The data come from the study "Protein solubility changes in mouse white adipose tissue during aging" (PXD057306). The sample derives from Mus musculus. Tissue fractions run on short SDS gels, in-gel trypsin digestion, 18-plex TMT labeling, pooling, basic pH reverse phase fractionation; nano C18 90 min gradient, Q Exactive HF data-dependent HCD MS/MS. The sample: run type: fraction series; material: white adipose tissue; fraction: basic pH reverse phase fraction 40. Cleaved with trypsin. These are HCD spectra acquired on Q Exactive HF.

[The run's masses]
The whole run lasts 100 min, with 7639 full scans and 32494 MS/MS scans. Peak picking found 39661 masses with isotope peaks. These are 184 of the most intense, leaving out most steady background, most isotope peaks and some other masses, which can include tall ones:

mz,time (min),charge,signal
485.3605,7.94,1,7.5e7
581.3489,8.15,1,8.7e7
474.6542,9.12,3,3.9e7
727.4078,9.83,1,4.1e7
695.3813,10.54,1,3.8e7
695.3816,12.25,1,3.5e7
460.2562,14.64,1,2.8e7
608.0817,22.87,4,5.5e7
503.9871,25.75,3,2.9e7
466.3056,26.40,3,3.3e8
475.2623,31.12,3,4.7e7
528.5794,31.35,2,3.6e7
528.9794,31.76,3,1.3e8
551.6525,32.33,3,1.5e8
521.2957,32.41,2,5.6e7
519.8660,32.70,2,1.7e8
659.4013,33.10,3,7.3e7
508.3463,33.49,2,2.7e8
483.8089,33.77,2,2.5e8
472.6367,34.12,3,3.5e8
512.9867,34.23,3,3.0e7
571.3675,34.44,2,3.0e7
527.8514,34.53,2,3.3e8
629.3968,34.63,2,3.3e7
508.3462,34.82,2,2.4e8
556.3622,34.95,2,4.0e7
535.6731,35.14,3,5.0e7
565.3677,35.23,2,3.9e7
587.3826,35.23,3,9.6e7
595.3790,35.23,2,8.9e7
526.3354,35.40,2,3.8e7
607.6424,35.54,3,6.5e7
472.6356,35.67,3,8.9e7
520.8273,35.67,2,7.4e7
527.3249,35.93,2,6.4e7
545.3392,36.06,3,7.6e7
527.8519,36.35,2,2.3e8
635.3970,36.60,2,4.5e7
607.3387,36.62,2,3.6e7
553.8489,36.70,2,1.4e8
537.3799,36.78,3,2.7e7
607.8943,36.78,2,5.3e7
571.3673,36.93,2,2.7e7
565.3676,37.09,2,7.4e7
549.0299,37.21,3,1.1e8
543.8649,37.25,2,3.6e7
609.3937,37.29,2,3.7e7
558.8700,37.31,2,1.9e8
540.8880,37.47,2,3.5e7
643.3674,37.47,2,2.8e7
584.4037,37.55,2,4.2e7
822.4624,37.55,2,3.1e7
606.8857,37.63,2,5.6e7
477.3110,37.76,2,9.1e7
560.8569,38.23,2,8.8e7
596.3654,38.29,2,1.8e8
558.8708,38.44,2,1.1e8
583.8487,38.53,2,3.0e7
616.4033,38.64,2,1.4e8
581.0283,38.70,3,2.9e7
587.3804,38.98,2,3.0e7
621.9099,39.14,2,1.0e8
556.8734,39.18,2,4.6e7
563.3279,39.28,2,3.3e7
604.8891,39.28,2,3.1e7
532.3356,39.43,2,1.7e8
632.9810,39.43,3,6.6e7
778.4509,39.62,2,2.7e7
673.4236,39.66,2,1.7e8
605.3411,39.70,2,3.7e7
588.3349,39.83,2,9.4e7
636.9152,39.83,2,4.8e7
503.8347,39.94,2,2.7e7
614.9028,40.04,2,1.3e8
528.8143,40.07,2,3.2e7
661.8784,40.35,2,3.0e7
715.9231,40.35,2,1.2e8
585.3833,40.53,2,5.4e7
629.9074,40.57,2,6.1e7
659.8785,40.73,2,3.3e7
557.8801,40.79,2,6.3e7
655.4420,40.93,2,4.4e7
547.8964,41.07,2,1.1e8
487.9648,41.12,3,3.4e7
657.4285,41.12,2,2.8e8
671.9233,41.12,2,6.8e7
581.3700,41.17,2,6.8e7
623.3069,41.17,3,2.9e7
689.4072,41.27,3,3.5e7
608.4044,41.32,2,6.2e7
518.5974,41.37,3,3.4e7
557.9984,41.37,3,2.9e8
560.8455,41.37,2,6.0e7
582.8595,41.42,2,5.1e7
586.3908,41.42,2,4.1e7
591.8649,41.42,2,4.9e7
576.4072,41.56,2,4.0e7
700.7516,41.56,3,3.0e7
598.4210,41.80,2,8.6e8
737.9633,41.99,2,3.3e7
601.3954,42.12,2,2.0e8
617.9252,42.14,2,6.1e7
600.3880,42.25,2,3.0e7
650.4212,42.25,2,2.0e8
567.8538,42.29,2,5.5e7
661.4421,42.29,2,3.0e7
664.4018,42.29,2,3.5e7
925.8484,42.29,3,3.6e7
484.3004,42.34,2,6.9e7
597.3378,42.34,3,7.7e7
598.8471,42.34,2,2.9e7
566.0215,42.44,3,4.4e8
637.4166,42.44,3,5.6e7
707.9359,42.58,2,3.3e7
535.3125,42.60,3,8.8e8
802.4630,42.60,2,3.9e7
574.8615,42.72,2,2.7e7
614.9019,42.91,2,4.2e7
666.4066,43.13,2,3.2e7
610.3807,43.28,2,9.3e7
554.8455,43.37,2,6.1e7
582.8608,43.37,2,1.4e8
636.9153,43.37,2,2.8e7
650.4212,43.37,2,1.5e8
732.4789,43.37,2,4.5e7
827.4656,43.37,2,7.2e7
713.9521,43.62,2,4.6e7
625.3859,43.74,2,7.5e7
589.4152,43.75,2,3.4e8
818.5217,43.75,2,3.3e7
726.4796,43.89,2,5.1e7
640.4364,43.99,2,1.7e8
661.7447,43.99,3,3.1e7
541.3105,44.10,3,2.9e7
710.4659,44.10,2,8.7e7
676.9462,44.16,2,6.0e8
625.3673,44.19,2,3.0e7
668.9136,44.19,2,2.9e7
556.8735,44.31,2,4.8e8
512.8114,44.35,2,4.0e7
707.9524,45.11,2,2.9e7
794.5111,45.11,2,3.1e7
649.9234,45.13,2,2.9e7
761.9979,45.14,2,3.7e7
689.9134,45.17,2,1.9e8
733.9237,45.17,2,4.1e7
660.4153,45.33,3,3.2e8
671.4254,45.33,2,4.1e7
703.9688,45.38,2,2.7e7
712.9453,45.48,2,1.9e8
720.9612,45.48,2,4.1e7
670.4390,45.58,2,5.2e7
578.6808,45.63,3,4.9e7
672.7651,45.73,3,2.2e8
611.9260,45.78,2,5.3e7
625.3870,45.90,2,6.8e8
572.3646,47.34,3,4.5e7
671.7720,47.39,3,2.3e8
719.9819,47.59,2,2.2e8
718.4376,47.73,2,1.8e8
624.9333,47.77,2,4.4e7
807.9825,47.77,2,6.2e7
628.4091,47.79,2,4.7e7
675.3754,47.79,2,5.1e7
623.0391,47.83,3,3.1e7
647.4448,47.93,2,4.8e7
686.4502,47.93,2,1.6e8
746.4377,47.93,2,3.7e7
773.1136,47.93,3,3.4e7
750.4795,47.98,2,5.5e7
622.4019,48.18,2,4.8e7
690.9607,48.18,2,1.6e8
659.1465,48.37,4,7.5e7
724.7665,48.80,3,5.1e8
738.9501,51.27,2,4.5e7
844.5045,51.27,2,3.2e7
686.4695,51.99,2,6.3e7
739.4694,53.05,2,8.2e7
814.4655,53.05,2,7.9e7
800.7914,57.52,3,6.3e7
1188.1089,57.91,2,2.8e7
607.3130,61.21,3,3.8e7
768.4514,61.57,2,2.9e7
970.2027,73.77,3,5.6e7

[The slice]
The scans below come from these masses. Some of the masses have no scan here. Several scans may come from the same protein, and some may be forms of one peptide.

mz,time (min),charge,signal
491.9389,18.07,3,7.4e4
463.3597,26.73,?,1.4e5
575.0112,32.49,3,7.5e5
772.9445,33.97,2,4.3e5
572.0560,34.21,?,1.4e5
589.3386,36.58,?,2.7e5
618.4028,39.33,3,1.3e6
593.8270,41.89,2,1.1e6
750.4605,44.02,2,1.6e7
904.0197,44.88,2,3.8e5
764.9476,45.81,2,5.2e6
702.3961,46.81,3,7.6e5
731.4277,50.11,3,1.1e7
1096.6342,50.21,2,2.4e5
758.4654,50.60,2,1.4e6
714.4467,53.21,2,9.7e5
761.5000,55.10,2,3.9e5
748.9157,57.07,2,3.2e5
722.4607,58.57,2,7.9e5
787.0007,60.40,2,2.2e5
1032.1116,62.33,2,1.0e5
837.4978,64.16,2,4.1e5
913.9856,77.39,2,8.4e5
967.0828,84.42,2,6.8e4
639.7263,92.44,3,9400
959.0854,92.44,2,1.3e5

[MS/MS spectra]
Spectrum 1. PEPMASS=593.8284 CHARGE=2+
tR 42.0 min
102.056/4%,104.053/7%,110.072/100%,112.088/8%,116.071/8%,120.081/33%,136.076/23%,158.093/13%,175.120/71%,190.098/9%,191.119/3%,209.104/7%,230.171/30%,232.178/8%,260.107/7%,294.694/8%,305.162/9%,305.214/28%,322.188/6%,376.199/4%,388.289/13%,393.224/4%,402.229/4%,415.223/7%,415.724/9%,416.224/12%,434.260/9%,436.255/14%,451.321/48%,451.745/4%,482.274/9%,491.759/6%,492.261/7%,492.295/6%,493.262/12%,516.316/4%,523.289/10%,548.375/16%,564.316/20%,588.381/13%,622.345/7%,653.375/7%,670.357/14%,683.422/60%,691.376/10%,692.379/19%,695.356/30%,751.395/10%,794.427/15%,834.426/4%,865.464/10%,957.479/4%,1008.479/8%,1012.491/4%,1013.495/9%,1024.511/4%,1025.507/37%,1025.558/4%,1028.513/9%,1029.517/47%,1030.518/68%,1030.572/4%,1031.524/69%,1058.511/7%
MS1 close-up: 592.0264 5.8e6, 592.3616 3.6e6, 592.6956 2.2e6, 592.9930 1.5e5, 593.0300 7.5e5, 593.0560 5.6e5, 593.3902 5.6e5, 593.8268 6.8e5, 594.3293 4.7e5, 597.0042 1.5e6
Match: (tmtpro)-MGAMVAFR
Estimated probability: 99%
Also possible: none
Peak identities: 104.053: immonium M | 112.088: immonium R-NH3 | 120.081: immonium F | 158.093: y1-NH3 | 175.120: y1 | 260.107: internal GAM | 305.162: y2-NH3 | 305.214: whole tag | 322.188: y2 | 376.199: y7++ | 393.224: y3 | 436.255: b1 | 492.295: y4 | 564.316: b3 | 695.356: b4 | 751.395: y7 | 794.427: b5 | 865.464: b6

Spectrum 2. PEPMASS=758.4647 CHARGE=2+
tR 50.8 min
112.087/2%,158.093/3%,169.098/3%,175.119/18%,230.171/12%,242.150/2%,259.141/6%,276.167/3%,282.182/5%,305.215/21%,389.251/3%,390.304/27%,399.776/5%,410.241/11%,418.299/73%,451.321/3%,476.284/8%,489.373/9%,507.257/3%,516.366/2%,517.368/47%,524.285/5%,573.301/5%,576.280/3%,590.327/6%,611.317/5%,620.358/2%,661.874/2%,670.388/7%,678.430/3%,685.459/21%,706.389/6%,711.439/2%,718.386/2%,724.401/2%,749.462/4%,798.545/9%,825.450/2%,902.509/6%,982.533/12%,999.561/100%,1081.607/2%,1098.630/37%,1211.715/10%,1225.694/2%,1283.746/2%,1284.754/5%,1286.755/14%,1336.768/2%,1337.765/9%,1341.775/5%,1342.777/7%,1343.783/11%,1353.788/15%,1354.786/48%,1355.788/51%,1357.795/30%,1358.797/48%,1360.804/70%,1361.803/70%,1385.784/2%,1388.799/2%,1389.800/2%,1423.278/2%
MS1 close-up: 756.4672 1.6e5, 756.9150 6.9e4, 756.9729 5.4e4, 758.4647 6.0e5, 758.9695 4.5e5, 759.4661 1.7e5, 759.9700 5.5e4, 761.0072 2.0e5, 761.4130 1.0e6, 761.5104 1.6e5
Match: (tmtpro)-LVPALQNSITR
Estimated probability: 99%
Also possible: none
Peak identities: 112.087: immonium R-NH3 | 158.093: y1-NH3 | 169.098: internal PA | 175.119: y1 | 242.150: internal LQ | 259.141: y2-NH3 | 276.167: y2 | 282.182: internal PAL | 305.215: whole tag | 389.251: y3 | 390.304: a1 | 410.241: internal PALQ | 418.299: b1 | 476.284: y4 | 489.373: a2 | 517.368: b2 | 524.285: internal PALQN | 573.301: y5-NH3 | 590.327: y5 | 611.317: internal PALQNS | 685.459: b4 | 718.386: y6 | 749.462: precursor-H2O++ | 798.545: b5 | 902.509: y8 | 982.533: y9-NH3 | 999.561: y9 | 1081.607: y10-NH3 | 1098.630: y10

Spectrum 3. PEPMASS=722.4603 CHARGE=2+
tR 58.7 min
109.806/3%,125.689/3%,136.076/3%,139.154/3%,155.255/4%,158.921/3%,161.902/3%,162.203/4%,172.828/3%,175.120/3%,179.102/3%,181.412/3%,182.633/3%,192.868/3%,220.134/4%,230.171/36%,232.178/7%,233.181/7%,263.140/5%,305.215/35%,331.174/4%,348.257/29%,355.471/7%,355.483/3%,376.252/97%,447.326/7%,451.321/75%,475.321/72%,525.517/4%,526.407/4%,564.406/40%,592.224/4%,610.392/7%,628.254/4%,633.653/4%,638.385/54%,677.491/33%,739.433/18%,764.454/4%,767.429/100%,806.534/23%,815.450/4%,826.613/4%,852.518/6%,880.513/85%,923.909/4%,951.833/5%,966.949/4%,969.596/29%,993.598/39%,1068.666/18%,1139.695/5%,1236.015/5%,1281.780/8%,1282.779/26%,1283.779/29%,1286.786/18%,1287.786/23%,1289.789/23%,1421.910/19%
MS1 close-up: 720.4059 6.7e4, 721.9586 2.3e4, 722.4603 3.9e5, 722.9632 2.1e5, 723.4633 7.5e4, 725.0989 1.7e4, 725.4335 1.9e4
Match: (tmtpro)-AVYELLK(tmtpro)
Estimated probability: 99%
Also possible: none
Peak identities: 136.076: immonium Y | 263.140: internal VY | 305.215: whole tag | 348.257: a1 | 376.252: b1 | 447.326: a2 | 451.321: y1 | 475.321: b2 | 564.406: y2 | 610.392: a3 | 638.385: b3 | 677.491: y3 | 739.433: a4 | 767.429: b4 | 806.534: y4 | 852.518: a5 | 880.513: b5 | 969.596: y5 | 993.598: b6 | 1068.666: y6

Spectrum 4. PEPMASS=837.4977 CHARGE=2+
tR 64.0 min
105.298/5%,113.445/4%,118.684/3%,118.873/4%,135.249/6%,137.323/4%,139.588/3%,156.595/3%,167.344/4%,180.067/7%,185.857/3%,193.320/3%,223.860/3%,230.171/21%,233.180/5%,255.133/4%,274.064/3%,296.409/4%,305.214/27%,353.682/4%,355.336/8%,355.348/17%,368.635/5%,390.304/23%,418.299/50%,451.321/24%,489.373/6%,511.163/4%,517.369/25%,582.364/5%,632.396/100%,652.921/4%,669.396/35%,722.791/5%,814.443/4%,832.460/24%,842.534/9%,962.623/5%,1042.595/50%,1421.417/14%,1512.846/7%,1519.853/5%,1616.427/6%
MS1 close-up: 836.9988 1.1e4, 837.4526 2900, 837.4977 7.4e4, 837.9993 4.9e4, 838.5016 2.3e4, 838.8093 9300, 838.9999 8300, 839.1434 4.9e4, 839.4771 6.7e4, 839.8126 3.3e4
Match: (tmtpro)-LVDPLYSMK(tmtpro)
Estimated probability: 99%
Also possible: none
Peak identities: 305.214: whole tag | 390.304: a1 | 418.299: b1 | 451.321: y1 | 489.373: a2 | 517.369: b2 | 582.364: y2 | 632.396: b3 | 669.396: y3 | 814.443: y4-H2O | 832.460: y4 | 842.534: b5 | 1042.595: y6

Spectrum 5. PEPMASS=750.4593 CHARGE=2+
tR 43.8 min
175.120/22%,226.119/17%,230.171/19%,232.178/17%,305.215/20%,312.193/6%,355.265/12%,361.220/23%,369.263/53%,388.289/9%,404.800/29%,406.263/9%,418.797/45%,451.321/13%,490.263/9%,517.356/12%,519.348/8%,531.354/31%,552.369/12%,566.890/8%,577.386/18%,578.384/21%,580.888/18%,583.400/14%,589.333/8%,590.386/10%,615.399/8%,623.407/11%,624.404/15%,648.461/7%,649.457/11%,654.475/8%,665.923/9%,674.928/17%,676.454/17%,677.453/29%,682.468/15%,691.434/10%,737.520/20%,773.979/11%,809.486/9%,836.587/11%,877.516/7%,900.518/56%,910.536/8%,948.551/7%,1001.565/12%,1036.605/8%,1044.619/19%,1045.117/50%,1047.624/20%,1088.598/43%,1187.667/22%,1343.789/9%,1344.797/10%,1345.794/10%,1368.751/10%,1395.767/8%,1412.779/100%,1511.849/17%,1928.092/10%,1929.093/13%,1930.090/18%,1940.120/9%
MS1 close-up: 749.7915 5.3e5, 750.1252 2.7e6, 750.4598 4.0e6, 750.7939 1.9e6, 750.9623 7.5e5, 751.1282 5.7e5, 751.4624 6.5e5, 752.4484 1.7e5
Match: (tmtpro)-TLATWATK(tmtpro)
Estimated probability: 90%
Also possible: none
Peak identities: 305.215: whole tag | 406.263: b1 | 451.321: y1 | 519.348: b2 | 552.369: y2 | 590.386: b3 | 623.407: y3 | 691.434: b4 | 809.486: y4 | 877.516: b5 | 910.536: y5 | 948.551: b6

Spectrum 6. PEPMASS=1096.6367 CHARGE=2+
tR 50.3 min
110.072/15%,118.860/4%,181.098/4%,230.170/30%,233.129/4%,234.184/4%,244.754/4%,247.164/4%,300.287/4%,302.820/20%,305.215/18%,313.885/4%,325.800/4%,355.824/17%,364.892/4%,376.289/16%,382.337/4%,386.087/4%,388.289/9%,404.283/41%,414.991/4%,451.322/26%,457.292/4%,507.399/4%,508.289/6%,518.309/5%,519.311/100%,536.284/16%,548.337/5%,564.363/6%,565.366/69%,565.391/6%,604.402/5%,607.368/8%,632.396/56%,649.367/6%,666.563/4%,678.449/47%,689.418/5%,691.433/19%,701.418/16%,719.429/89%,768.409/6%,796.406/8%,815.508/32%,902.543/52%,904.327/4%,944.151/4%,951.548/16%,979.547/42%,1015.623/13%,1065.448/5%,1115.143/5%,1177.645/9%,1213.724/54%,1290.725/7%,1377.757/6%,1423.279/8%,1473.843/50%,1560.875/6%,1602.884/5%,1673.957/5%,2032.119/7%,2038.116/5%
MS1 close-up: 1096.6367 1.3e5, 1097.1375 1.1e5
Match: (tmtpro)-VDLSPYPTISHINK(tmtpro)
Estimated probability: 99%
Also possible: none
Peak identities: 110.072: immonium H | 305.215: whole tag | 376.289: a1 | 404.283: b1 | 451.322: y1 | 519.311: b2 | 536.284: internal PTISH | 548.337: y2-NH3 | 565.366: y2 | 604.402: a3 | 607.368: y8++ | 632.396: b3 | 649.367: internal PTISHI | 678.449: y3 | 691.433: a4 | 701.418: b4-H2O | 719.429: b4 | 815.508: y4 | 902.543: y5 | 951.548: a6 | 979.547: b6 | 1015.623: y6 | 1177.645: b8 | 1213.724: y8 | 1290.725: b9 | 1377.757: b10 | 1473.843: y10 | 1560.875: y11 | 1673.957: y12

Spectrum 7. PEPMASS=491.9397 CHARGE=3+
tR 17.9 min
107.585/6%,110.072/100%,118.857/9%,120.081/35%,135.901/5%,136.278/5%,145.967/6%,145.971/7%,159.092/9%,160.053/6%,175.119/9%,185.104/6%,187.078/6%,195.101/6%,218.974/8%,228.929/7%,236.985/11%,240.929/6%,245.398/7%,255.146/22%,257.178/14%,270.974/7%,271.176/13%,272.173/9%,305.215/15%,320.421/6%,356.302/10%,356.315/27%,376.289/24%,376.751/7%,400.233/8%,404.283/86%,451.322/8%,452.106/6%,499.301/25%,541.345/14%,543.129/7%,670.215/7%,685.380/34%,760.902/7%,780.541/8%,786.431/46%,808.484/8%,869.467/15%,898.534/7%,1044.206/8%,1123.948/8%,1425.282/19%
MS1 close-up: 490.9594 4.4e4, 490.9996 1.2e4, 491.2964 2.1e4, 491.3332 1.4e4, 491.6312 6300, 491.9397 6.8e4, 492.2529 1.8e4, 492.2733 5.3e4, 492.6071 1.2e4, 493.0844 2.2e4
Match: (tmtpro)-VHM(ox)TWVQPR
Estimated probability: 99%
Also possible: none
Peak identities: 110.072: immonium H | 159.092: immonium W | 175.119: y1 | 255.146: y2-NH3 | 271.176: b2++ | 272.173: y2 | 305.215: whole tag | 376.289: a1 | 400.233: y3 | 404.283: b1 | 499.301: y4 | 541.345: b2 | 685.380: y5 | 786.431: y6 | 869.467: y7-CH4SO

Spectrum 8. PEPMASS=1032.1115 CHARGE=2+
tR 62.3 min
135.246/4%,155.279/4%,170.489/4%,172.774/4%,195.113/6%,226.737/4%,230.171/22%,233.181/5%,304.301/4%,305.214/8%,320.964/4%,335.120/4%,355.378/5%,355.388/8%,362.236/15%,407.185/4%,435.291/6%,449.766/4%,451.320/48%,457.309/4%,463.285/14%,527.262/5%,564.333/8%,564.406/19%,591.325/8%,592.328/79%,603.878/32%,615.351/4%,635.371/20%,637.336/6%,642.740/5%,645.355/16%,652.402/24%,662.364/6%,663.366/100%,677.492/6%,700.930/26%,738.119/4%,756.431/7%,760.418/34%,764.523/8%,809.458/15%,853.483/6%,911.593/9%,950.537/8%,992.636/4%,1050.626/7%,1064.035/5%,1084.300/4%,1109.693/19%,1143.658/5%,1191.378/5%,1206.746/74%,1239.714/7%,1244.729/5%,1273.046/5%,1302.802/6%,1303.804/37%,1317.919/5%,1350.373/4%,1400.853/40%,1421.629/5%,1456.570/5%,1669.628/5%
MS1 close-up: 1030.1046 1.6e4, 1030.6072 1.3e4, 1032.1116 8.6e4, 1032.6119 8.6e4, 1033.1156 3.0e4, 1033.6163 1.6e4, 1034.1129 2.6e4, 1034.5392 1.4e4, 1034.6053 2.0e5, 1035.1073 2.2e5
Match: (tmtpro)-GTEAPPPPTFSLLK(tmtpro)
Estimated probability: 99%
Also possible: none
Peak identities: 195.113: internal PP | 305.214: whole tag | 362.236: b1 | 435.291: a2 | 451.320: y1 | 463.285: b2 | 564.333: a3 | 564.406: y2 | 592.328: b3 | 603.878: y8++ | 635.371: a4 | 637.336: internal PPPPTF | 645.355: b4-H2O | 652.402: y9++ | 663.366: b4 | 677.492: y3 | 700.930: y10++ | 760.418: b5 | 764.523: y4 | 911.593: y5 | 1109.693: y7 | 1206.746: y8 | 1303.804: y9 | 1400.853: y10

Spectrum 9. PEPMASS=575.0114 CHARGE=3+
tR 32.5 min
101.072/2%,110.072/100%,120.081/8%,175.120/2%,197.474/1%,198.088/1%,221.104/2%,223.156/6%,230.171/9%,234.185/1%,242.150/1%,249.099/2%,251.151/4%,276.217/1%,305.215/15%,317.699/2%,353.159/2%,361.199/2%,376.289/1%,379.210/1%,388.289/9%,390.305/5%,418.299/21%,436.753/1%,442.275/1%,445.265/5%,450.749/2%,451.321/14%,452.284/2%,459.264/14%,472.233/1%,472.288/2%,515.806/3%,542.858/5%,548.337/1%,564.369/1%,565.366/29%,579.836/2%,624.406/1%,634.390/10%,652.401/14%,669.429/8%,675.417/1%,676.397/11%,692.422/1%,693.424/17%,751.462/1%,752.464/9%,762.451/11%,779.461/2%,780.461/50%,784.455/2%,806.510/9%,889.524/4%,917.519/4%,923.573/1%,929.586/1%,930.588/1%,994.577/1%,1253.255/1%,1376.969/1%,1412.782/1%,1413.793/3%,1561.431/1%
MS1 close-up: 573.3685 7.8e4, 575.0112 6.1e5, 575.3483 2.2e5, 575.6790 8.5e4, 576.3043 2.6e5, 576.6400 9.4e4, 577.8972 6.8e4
Match: (tmtpro)-IFSQHLQNK(tmtpro)
Estimated probability: 99%
Also possible: none
Peak identities: 101.072: immonium Q | 110.072: immonium H | 120.081: immonium F | 223.156: internal HL-CO | 242.150: internal LQ | 251.151: internal HL | 305.215: whole tag | 353.159: internal SQH | 379.210: internal QHL | 390.305: a1 | 418.299: b1 | 450.749: b5-NH3++ | 451.321: y1 | 459.264: b5++ | 472.288: y5++ | 515.806: b6++ | 548.337: y2-NH3 | 565.366: b2 | 579.836: b7++ | 624.406: a3 | 634.390: b3-H2O | 652.401: b3 | 675.417: y3-H2O | 676.397: y3-NH3 | 693.424: y3 | 752.464: a4 | 762.451: b4-H2O | 780.461: b4 | 806.510: y4 | 889.524: a5 | 917.519: b5

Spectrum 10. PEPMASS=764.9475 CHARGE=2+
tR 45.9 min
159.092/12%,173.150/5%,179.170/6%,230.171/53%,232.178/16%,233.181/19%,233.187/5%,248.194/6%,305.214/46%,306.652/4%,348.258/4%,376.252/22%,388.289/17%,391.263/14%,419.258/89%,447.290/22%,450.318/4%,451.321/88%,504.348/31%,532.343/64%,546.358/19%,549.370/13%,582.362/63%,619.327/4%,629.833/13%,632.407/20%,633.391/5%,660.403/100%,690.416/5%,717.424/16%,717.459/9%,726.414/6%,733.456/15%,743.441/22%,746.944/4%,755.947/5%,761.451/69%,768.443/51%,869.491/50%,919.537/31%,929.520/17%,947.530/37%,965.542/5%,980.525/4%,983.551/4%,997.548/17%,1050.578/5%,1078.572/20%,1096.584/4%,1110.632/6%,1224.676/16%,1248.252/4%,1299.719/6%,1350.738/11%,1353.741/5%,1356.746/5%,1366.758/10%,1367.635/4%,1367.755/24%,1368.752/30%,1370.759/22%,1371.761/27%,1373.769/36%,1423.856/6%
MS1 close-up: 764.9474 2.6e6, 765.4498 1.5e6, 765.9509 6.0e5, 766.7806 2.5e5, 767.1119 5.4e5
Match: (tmtpro)-NLQTWMK(tmtpro)
Estimated probability: 99%
Also possible: none
Peak identities: 159.092: immonium W | 305.214: whole tag | 391.263: a1 | 419.258: b1 | 451.321: y1 | 504.348: a2 | 532.343: b2 | 582.362: y2 | 632.407: a3 | 660.403: b3 | 733.456: a4 | 743.441: b4-H2O | 755.947: precursor-H2O++ | 761.451: b4 | 768.443: y3 | 869.491: y4 | 919.537: a5 | 929.520: b5-H2O | 947.530: b5 | 980.525: y5-NH3 | 997.548: y5 | 1050.578: a6 | 1078.572: b6 | 1110.632: y6

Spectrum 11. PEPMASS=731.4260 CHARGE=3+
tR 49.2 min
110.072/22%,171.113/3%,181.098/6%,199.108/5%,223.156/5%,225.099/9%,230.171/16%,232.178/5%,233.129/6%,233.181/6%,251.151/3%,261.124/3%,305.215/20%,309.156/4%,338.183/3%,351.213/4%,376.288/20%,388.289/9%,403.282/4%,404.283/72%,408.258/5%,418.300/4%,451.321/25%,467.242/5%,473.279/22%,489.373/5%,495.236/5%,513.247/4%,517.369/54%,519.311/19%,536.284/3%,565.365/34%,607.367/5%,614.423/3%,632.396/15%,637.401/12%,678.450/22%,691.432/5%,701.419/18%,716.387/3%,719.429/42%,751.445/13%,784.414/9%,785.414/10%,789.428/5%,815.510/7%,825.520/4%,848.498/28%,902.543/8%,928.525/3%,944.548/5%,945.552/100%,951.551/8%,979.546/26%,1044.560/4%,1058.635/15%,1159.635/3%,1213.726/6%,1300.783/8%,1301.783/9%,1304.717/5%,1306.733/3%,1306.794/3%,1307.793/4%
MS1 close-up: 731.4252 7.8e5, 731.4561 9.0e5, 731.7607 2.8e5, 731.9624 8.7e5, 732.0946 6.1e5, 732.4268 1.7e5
The same neutral mass as scan 6, at another charge. Shared peaks include that scan's b6, y1, y2, y3, y4, y5, y8 and y8++.
Match: (tmtpro)-VDLSPYPTISHINK(tmtpro)
Estimated probability: 99%
Also possible: none
Peak identities: 110.072: immonium H | 171.113: internal PT-CO | 181.098: internal PT-H2O | 199.108: internal PT | 223.156: internal HI-CO | 225.099: internal SH | 233.129: internal PY-CO | 251.151: internal HI | 261.124: internal PY | 305.215: whole tag | 338.183: internal ISH | 376.288: a1 | 404.283: b1 | 408.258: y4++ | 451.321: y1 | 519.311: b2 | 536.284: internal PTISH | 565.365: y2 | 607.367: y8++ | 632.396: b3 | 678.450: y3 | 691.432: a4 | 701.419: b4-H2O | 719.429: b4 | 815.510: y4 | 902.543: y5 | 951.551: a6 | 979.546: b6 | 1159.635: b8-H2O | 1213.726: y8
Likely interfering peptide: (tmtpro)-VLPPNWK(tmtpro) [z=2] - 517.369: b2 | 614.423: b3 | 637.401: y2 | 751.445: y3 | 825.520: b5 | 848.498: y4 | 945.552: y5 | 1058.635: y6

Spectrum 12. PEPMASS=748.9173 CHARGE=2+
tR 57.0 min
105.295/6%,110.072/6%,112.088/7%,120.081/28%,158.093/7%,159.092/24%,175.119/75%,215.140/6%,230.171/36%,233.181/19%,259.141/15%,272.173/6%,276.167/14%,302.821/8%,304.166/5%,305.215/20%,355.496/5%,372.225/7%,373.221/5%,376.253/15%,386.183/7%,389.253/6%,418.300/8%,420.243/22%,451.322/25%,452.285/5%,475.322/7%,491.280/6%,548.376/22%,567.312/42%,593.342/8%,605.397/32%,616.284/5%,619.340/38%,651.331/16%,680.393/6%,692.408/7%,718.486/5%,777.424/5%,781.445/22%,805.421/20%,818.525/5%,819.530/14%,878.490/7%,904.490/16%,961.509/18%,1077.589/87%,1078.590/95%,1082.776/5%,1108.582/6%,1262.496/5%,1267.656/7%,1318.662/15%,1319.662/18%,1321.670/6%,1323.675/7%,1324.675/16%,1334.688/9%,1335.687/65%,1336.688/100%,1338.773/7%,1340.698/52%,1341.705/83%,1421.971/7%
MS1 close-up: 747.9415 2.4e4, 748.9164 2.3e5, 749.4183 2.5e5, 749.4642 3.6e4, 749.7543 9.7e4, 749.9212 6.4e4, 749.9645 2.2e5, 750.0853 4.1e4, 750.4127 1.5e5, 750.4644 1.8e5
Match: (tmtpro)-DAQWVGFITR
Estimated probability: 99%
Also possible: none
Peak identities: 112.088: immonium R-NH3 | 120.081: immonium F | 158.093: y1-NH3 | 159.092: immonium W | 175.119: y1 | 259.141: y2-NH3 | 276.167: y2 | 304.166: internal VGF | 305.215: whole tag | 372.225: y3-NH3 | 386.183: internal AQW | 389.253: y3 | 420.243: b1 | 491.280: b2 | 593.342: y5 | 619.340: b3 | 692.408: y6 | 777.424: a4 | 805.421: b4 | 878.490: y7 | 904.490: b5 | 961.509: b6 | 1077.589: y9 | 1078.590: y9 13C | 1108.582: b7

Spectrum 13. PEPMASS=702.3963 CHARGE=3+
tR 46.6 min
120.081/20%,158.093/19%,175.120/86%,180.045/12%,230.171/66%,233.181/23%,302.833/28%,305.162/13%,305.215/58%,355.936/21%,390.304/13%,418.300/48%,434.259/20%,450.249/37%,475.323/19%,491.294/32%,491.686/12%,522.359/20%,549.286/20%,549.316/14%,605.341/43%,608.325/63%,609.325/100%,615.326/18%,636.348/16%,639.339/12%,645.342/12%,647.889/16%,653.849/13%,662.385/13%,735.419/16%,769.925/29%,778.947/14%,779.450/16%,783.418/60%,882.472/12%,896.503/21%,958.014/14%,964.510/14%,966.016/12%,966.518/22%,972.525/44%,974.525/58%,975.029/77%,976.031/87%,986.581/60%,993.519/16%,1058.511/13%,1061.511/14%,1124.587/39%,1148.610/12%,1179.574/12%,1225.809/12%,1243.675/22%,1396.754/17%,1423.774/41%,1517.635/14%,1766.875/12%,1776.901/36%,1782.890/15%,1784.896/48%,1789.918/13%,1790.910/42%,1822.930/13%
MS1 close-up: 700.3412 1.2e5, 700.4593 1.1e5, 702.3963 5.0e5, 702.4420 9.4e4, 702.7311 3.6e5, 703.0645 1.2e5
Match: (tmtpro)-EDK(tmtpro)NNLFSVQFR
Estimated probability: 99%
Also possible: none
Peak identities: 120.081: immonium F | 158.093: y1-NH3 | 175.120: y1 | 305.162: y2-NH3 | 305.215: whole tag | 434.259: b1 | 450.249: y3 | 491.294: b3++ | 549.286: b2 | 549.316: y4 | 605.341: b5++ | 636.348: y5 | 662.385: internal DK(tmtpro)N | 735.419: b7++ | 769.925: b8-H2O++ | 778.947: y10++ | 779.450: y10++ 13C | 783.418: y6 | 896.503: y7 | 993.519: y8-NH3 | 1124.587: y9

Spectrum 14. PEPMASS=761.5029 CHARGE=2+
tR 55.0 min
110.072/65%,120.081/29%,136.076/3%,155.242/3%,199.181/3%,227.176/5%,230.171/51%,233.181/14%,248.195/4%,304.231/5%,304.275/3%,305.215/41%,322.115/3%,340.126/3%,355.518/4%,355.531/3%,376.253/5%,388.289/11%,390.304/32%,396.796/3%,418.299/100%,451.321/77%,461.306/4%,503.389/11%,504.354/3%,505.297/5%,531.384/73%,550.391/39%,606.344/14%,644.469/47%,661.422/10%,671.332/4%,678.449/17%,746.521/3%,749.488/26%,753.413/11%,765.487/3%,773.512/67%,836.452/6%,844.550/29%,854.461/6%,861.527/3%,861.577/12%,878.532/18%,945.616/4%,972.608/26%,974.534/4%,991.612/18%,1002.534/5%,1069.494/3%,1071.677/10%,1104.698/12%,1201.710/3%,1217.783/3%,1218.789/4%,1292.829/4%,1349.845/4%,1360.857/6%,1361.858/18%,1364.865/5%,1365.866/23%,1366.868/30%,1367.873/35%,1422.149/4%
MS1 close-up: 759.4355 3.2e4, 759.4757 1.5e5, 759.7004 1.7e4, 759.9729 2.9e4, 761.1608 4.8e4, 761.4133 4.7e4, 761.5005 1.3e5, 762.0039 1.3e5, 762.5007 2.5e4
Match: (tmtpro)-LLLEAQVK(tmtpro)
Estimated probability: 99%
Also possible: none
Peak identities: 199.181: internal LL-CO | 227.176: internal LL | 305.215: whole tag | 390.304: a1 | 418.299: b1 | 451.321: y1 | 503.389: a2 | 531.384: b2 | 550.391: y2 | 644.469: b3 | 661.422: y3-NH3 | 678.449: y3 | 749.488: y4 | 773.512: b4 | 844.550: b5 | 878.532: y5 | 972.608: b6 | 991.612: y6 | 1071.677: b7 | 1104.698: y7

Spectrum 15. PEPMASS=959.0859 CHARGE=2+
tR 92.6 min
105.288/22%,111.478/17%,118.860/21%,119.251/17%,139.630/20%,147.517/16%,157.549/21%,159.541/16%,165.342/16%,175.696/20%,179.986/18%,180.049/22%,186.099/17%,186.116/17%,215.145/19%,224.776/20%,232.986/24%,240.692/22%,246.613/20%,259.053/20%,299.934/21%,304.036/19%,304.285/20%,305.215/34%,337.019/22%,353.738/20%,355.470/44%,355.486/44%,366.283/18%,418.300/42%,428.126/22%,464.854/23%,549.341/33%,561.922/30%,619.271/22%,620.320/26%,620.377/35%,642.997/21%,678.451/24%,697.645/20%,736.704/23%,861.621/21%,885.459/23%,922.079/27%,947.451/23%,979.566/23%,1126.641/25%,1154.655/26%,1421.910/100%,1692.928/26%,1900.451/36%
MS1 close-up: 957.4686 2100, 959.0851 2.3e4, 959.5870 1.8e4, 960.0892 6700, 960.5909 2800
Match: (tmtpro)-IMAPVYFILGGK(tmtpro)
Estimated probability: 90%
Also possible: none
Peak identities: 305.215: whole tag | 418.300: b1 | 549.341: b2 | 620.377: b3 | 678.451: y4 | 979.566: b6 | 1126.641: b7

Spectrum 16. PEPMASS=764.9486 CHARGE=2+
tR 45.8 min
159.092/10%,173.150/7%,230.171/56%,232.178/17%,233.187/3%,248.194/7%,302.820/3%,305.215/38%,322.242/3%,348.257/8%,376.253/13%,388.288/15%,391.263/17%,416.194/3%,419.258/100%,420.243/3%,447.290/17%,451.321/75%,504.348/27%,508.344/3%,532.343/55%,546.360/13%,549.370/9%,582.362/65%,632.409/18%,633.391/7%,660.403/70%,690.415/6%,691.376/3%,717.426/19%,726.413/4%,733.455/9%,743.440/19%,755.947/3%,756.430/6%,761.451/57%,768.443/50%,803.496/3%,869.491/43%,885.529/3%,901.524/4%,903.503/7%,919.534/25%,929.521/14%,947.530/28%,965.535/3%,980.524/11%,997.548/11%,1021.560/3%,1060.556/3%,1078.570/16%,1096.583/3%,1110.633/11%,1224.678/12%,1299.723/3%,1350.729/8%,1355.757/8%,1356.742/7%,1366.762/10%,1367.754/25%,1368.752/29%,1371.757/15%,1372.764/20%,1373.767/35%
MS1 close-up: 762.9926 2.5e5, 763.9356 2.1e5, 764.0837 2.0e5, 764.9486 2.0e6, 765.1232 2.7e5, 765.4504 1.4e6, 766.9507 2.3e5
Same precursor as scan 10 and at about the same time. Shared peaks include that scan's b5, b6, y1, y2, y3, y4, y5 and y6.
Match: (tmtpro)-NLQTWMK(tmtpro)
Estimated probability: 99%
Also possible: none
Peak identities: 159.092: immonium W | 305.215: whole tag | 391.263: a1 | 416.194: internal QTW | 419.258: b1 | 451.321: y1 | 504.348: a2 | 532.343: b2 | 582.362: y2 | 632.409: a3 | 660.403: b3 | 733.455: a4 | 743.440: b4-H2O | 755.947: precursor-H2O++ | 756.430: precursor-NH3++ | 761.451: b4 | 768.443: y3 | 869.491: y4 | 919.534: a5 | 929.521: b5-H2O | 947.530: b5 | 980.524: y5-NH3 | 997.548: y5 | 1060.556: b6-H2O | 1078.570: b6 | 1110.633: y6

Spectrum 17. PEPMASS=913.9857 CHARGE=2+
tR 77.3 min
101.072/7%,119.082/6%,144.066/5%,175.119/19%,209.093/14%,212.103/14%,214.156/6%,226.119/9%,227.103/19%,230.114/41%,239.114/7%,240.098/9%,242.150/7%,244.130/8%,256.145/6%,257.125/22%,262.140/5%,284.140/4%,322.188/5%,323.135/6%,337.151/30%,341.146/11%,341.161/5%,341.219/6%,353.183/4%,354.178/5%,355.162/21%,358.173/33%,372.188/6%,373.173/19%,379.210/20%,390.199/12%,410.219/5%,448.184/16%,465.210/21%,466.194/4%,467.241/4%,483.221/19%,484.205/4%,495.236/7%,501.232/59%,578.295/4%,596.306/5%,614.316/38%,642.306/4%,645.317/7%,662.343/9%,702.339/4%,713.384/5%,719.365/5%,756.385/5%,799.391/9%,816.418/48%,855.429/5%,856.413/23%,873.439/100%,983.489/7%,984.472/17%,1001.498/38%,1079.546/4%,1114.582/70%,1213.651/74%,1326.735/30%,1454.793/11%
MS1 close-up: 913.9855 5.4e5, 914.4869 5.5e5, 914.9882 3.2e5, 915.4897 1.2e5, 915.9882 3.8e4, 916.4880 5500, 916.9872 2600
Match: (ac)-TTQQIVLQGPGPWGFR
Estimated probability: 99%
Also possible: none
Peak identities: 101.072: immonium Q | 144.066: b1 | 175.119: y1 | 212.103: internal GPG | 214.156: internal QI-CO | 227.103: b2-H2O | 230.114: internal TQ | 242.150: internal QI | 256.145: internal PW-CO | 257.125: internal QQ | 284.140: internal PW | 322.188: y2 | 341.161: internal GPW | 341.219: internal QIV | 355.162: b3-H2O | 358.173: internal TQQ | 373.173: b3 | 379.210: y3 | 483.221: b4-H2O | 484.205: b4-NH3 | 495.236: internal PGPWG | 501.232: b4 | 596.306: b5-H2O | 614.316: b5 | 642.306: internal PGPWGF | 645.317: y5-NH3 | 662.343: y5 | 702.339: y6-NH3 | 713.384: b6 | 719.365: y6 | 799.391: y7-NH3 | 816.418: y7 | 856.413: y8-NH3 | 873.439: y8 | 984.472: y9-NH3 | 1001.498: y9 | 1114.582: y10 | 1213.651: y11 | 1326.735: y12 | 1454.793: y13

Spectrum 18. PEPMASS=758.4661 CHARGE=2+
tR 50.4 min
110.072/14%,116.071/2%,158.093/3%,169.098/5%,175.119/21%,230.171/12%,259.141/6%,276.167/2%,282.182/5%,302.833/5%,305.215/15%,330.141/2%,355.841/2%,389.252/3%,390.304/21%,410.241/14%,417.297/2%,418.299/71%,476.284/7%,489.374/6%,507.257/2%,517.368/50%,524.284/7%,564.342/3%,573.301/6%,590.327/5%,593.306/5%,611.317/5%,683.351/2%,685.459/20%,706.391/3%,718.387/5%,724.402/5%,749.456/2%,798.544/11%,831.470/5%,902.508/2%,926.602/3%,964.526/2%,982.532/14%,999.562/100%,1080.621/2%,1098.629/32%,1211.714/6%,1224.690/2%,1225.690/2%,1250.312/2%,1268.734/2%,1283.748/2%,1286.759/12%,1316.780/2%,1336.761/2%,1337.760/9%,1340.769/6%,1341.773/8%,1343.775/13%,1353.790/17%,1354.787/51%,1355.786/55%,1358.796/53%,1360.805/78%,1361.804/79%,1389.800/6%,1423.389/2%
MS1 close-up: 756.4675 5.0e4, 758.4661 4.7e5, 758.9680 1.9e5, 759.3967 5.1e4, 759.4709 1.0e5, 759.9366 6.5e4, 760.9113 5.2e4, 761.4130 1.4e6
Same precursor as scan 2 and at about the same time. The peaks in common include that scan's y2, y3, y4, y5, y6, y8, y9 and y10.
Match: (tmtpro)-LVPALQNSITR
Estimated probability: 99%
Also possible: none
Peak identities: 158.093: y1-NH3 | 169.098: internal PA | 175.119: y1 | 259.141: y2-NH3 | 276.167: y2 | 282.182: internal PAL | 305.215: whole tag | 330.141: internal QNS | 389.252: y3 | 390.304: a1 | 410.241: internal PALQ | 418.299: b1 | 476.284: y4 | 489.374: a2 | 517.368: b2 | 524.284: internal PALQN | 573.301: y5-NH3 | 590.327: y5 | 611.317: internal PALQNS | 685.459: b4 | 718.387: y6 | 749.456: precursor-H2O++ | 798.544: b5 | 831.470: y7 | 902.508: y8 | 926.602: b6 | 982.532: y9-NH3 | 999.562: y9 | 1080.621: y10-H2O | 1098.629: y10

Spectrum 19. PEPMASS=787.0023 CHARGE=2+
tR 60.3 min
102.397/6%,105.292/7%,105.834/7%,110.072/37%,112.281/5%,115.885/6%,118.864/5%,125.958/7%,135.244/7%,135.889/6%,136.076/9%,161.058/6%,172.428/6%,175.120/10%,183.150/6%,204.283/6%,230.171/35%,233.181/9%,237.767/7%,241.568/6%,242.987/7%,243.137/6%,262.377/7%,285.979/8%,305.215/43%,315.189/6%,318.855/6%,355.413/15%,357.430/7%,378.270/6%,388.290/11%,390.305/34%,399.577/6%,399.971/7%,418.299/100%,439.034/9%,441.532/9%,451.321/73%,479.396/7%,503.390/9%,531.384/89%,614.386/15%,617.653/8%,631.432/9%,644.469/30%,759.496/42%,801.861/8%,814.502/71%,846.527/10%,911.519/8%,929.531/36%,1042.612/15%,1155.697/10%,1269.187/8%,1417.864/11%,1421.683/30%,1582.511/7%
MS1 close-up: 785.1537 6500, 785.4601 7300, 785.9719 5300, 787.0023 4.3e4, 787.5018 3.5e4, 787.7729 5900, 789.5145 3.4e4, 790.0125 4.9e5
Match: (tmtpro)-ILIDSIYK(tmtpro)
Estimated probability: 99%
Also possible: none
Peak identities: 136.076: immonium Y | 305.215: whole tag | 390.305: a1 | 418.299: b1 | 451.321: y1 | 503.390: a2 | 531.384: b2 | 614.386: y2 | 644.469: b3 | 759.496: b4 | 814.502: y4 | 846.527: b5 | 911.519: y5-H2O | 929.531: y5 | 1042.612: y6 | 1155.697: y7

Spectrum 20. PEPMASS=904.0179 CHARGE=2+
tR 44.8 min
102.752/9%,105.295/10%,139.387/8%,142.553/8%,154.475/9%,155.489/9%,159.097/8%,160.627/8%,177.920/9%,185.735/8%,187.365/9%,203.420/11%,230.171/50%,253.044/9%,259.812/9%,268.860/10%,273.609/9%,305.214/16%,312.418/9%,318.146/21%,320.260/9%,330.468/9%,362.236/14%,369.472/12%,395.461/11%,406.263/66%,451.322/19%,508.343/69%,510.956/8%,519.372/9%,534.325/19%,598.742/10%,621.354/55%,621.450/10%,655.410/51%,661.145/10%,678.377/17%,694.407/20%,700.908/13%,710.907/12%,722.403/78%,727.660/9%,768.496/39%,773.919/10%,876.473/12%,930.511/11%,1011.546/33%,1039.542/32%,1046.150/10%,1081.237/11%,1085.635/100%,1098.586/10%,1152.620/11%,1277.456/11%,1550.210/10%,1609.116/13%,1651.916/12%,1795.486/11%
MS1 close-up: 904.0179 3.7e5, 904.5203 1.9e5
Match: (tmtpro)-TQSTPGYIFGK(tmtpro)
Estimated probability: 99%
Also possible: none
Peak identities: 305.214: whole tag | 318.146: internal PGY | 406.263: b1 | 451.322: y1 | 508.343: y2 | 534.325: b2 | 621.354: b3 | 655.410: y3 | 694.407: a4 | 722.403: b4 | 768.496: y4 | 876.473: b6 | 1011.546: a7 | 1039.542: b7 | 1085.635: y7 | 1152.620: b8

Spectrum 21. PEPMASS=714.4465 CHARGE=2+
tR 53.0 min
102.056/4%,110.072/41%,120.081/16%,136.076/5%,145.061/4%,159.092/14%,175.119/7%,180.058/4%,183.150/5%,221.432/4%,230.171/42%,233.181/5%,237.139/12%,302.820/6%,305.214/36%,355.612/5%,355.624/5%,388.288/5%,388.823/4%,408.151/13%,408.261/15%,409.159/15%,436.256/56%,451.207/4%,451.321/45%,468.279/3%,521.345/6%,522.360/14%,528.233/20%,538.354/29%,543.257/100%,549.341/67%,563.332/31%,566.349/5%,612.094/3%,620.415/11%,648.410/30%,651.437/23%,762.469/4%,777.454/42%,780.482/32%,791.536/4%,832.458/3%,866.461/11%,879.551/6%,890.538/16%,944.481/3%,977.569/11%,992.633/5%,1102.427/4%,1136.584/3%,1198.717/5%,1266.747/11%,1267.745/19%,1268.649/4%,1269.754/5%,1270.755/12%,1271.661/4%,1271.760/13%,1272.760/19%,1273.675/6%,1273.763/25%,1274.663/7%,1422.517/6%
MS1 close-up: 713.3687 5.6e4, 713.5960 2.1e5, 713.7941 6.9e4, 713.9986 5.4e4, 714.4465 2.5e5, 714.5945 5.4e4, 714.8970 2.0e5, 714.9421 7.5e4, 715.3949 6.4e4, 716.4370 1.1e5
Match: (tmtpro)-MLVELSK(tmtpro)
Estimated probability: 99%
Also possible: none
Peak identities: 102.056: immonium E | 305.214: whole tag | 408.261: a1 | 436.256: b1 | 451.321: y1 | 521.345: a2 | 538.354: y2 | 549.341: b2 | 620.415: a3 | 648.410: b3 | 651.437: y3 | 762.469: y4-H2O | 777.454: b4 | 780.482: y4 | 879.551: y5 | 890.538: b5 | 977.569: b6 | 992.633: y6

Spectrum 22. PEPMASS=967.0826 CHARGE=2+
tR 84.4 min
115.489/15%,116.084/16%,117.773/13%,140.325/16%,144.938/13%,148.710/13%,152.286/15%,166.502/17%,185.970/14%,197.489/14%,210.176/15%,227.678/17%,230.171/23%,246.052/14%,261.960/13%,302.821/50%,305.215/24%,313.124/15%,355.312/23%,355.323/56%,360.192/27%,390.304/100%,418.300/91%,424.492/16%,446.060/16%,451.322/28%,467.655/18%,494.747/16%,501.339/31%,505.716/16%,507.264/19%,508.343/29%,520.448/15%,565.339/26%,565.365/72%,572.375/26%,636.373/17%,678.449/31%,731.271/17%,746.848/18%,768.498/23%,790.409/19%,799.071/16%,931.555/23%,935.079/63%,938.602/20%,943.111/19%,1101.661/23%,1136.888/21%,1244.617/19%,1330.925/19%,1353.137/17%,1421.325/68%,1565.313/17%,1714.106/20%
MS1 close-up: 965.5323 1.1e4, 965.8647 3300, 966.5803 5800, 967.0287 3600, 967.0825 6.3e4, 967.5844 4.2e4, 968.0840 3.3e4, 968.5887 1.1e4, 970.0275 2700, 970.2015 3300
Relative to scan 15, the neutral mass is about 15.99 Da heavier. The peaks in common include that scan's b1 and y4. Shifted by that mass: that scan's b2 to 565.339, b3 to 636.373.
Match: (tmtpro)-IM(ox)APVYFILGGK(tmtpro)
Estimated probability: 99%
Also possible: none
Peak identities: 305.215: whole tag | 360.192: internal PVY | 390.304: a1 | 418.300: b1 | 451.322: y1 | 501.339: b2-CH4SO | 507.264: internal PVYF | 508.343: y2 | 565.339: b2 | 565.365: y3 | 572.375: b3-CH4SO | 636.373: b3 | 678.449: y4 | 768.498: b5-CH4SO | 931.555: b6-CH4SO | 935.079: precursor-CH4SO++ | 938.602: y6 | 1101.661: y7

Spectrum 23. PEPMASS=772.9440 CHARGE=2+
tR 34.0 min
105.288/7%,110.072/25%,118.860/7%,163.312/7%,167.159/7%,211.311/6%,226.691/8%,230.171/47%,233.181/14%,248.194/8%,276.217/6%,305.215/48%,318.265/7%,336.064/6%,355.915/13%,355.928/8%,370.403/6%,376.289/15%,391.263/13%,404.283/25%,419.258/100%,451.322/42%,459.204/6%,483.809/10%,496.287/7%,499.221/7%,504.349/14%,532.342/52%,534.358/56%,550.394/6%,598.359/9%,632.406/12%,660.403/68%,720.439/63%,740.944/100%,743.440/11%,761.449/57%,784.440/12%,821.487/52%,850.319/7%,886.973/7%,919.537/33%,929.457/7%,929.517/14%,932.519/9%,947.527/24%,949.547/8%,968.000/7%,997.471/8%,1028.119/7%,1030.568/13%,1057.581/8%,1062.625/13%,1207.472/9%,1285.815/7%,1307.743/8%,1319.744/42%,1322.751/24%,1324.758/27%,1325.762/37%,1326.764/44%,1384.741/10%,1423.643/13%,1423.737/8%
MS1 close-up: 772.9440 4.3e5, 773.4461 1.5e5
Relative to scan 16, this peptide measures about 15.99 Da heavier. The peaks in common include scan 16's b1, b2, b3, b4, b5 and y1. Shifted by that mass: that scan's y2 to 598.359, y3 to 784.440.
Match: (tmtpro)-NLQTWM(ox)K(tmtpro)
Estimated probability: 99%
Also possible: none
Peak identities: 305.215: whole tag | 391.263: a1 | 419.258: b1 | 451.322: y1 | 504.349: a2 | 532.342: b2 | 534.358: y2-CH4SO | 598.359: y2 | 632.406: a3 | 660.403: b3 | 720.439: y3-CH4SO | 740.944: precursor-CH4SO++ | 743.440: b4-H2O | 761.449: b4 | 784.440: y3 | 821.487: y4-CH4SO | 919.537: a5 | 929.517: b5-H2O | 947.527: b5 | 949.547: y5-CH4SO | 1030.568: b6-CH4SO | 1062.625: y6-CH4SO

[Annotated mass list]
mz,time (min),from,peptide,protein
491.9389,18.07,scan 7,(tmtpro)-VHM(ox)TWVQPR,Psmd13
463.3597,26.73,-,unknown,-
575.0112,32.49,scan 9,(tmtpro)-IFSQHLQNK(tmtpro),Pitrm1
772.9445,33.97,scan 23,(tmtpro)-NLQTWM(ox)K(tmtpro),Aldh3b2 (or a close relative)
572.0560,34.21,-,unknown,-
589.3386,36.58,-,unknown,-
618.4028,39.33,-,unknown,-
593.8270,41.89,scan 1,(tmtpro)-MGAMVAFR,Acacb
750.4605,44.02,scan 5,(tmtpro)-TLATWATK(tmtpro),Kpnb1
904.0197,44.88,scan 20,(tmtpro)-TQSTPGYIFGK(tmtpro),Alox5ap
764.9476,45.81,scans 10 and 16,(tmtpro)-NLQTWMK(tmtpro),Aldh3b2 (or a close relative)
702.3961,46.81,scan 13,(tmtpro)-EDK(tmtpro)NNLFSVQFR,Pitrm1
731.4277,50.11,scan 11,(tmtpro)-VDLSPYPTISHINK(tmtpro),Gstz1
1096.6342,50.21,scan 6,(tmtpro)-VDLSPYPTISHINK(tmtpro),Gstz1
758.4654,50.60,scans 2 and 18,(tmtpro)-LVPALQNSITR,Aldh3b2
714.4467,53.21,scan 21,(tmtpro)-MLVELSK(tmtpro),Cct4
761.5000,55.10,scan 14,(tmtpro)-LLLEAQVK(tmtpro),Acacb
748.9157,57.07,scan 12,(tmtpro)-DAQWVGFITR,Asah1
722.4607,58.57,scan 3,(tmtpro)-AVYELLK(tmtpro),Slc25a24 (or a close relative)
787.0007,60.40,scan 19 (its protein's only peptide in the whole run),(tmtpro)-ILIDSIYK(tmtpro),Plch1 (rests on one peptide)
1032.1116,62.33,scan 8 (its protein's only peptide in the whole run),(tmtpro)-GTEAPPPPTFSLLK(tmtpro),Clca3a1 (rests on one peptide)
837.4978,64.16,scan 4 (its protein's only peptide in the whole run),(tmtpro)-LVDPLYSMK(tmtpro),Gnpda2 (rests on one peptide)
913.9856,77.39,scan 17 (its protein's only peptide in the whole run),(ac)-TTQQIVLQGPGPWGFR,Pdlim1 (rests on one peptide)
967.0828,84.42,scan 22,(tmtpro)-IM(ox)APVYFILGGK(tmtpro),Asah1
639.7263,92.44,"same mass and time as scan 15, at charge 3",(tmtpro)-IMAPVYFILGGK(tmtpro),Asah1
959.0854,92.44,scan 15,(tmtpro)-IMAPVYFILGGK(tmtpro),Asah1

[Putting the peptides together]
- Scans 1 and 14: 2 peptides of Acetyl-CoA carboxylase 2 (Acacb, E9Q4Z2). These scans cover residues 1356-1363 and 2323-2330 of its 2448 residues.
- Scans 2, 10, 16, 18 and 23: 2 peptides of Aldehyde dehydrogenase family 3 member B2 (Aldh3b2, E9Q3E1). These scans cover residues 90-96 and 273-283 of its 479 residues. 1 of the peptides could also come from a close relative.
- Scans 9 and 13: 2 peptides of Presequence protease, mitochondrial (Pitrm1, Q8K411). These scans cover residues 82-93 and 216-224 of its 1036 residues.
- Scans 12, 15 and 22: 2 peptides of Acid ceramidase (Asah1, Q9WV54). These scans cover residues 244-253 and 274-285 of its 394 residues.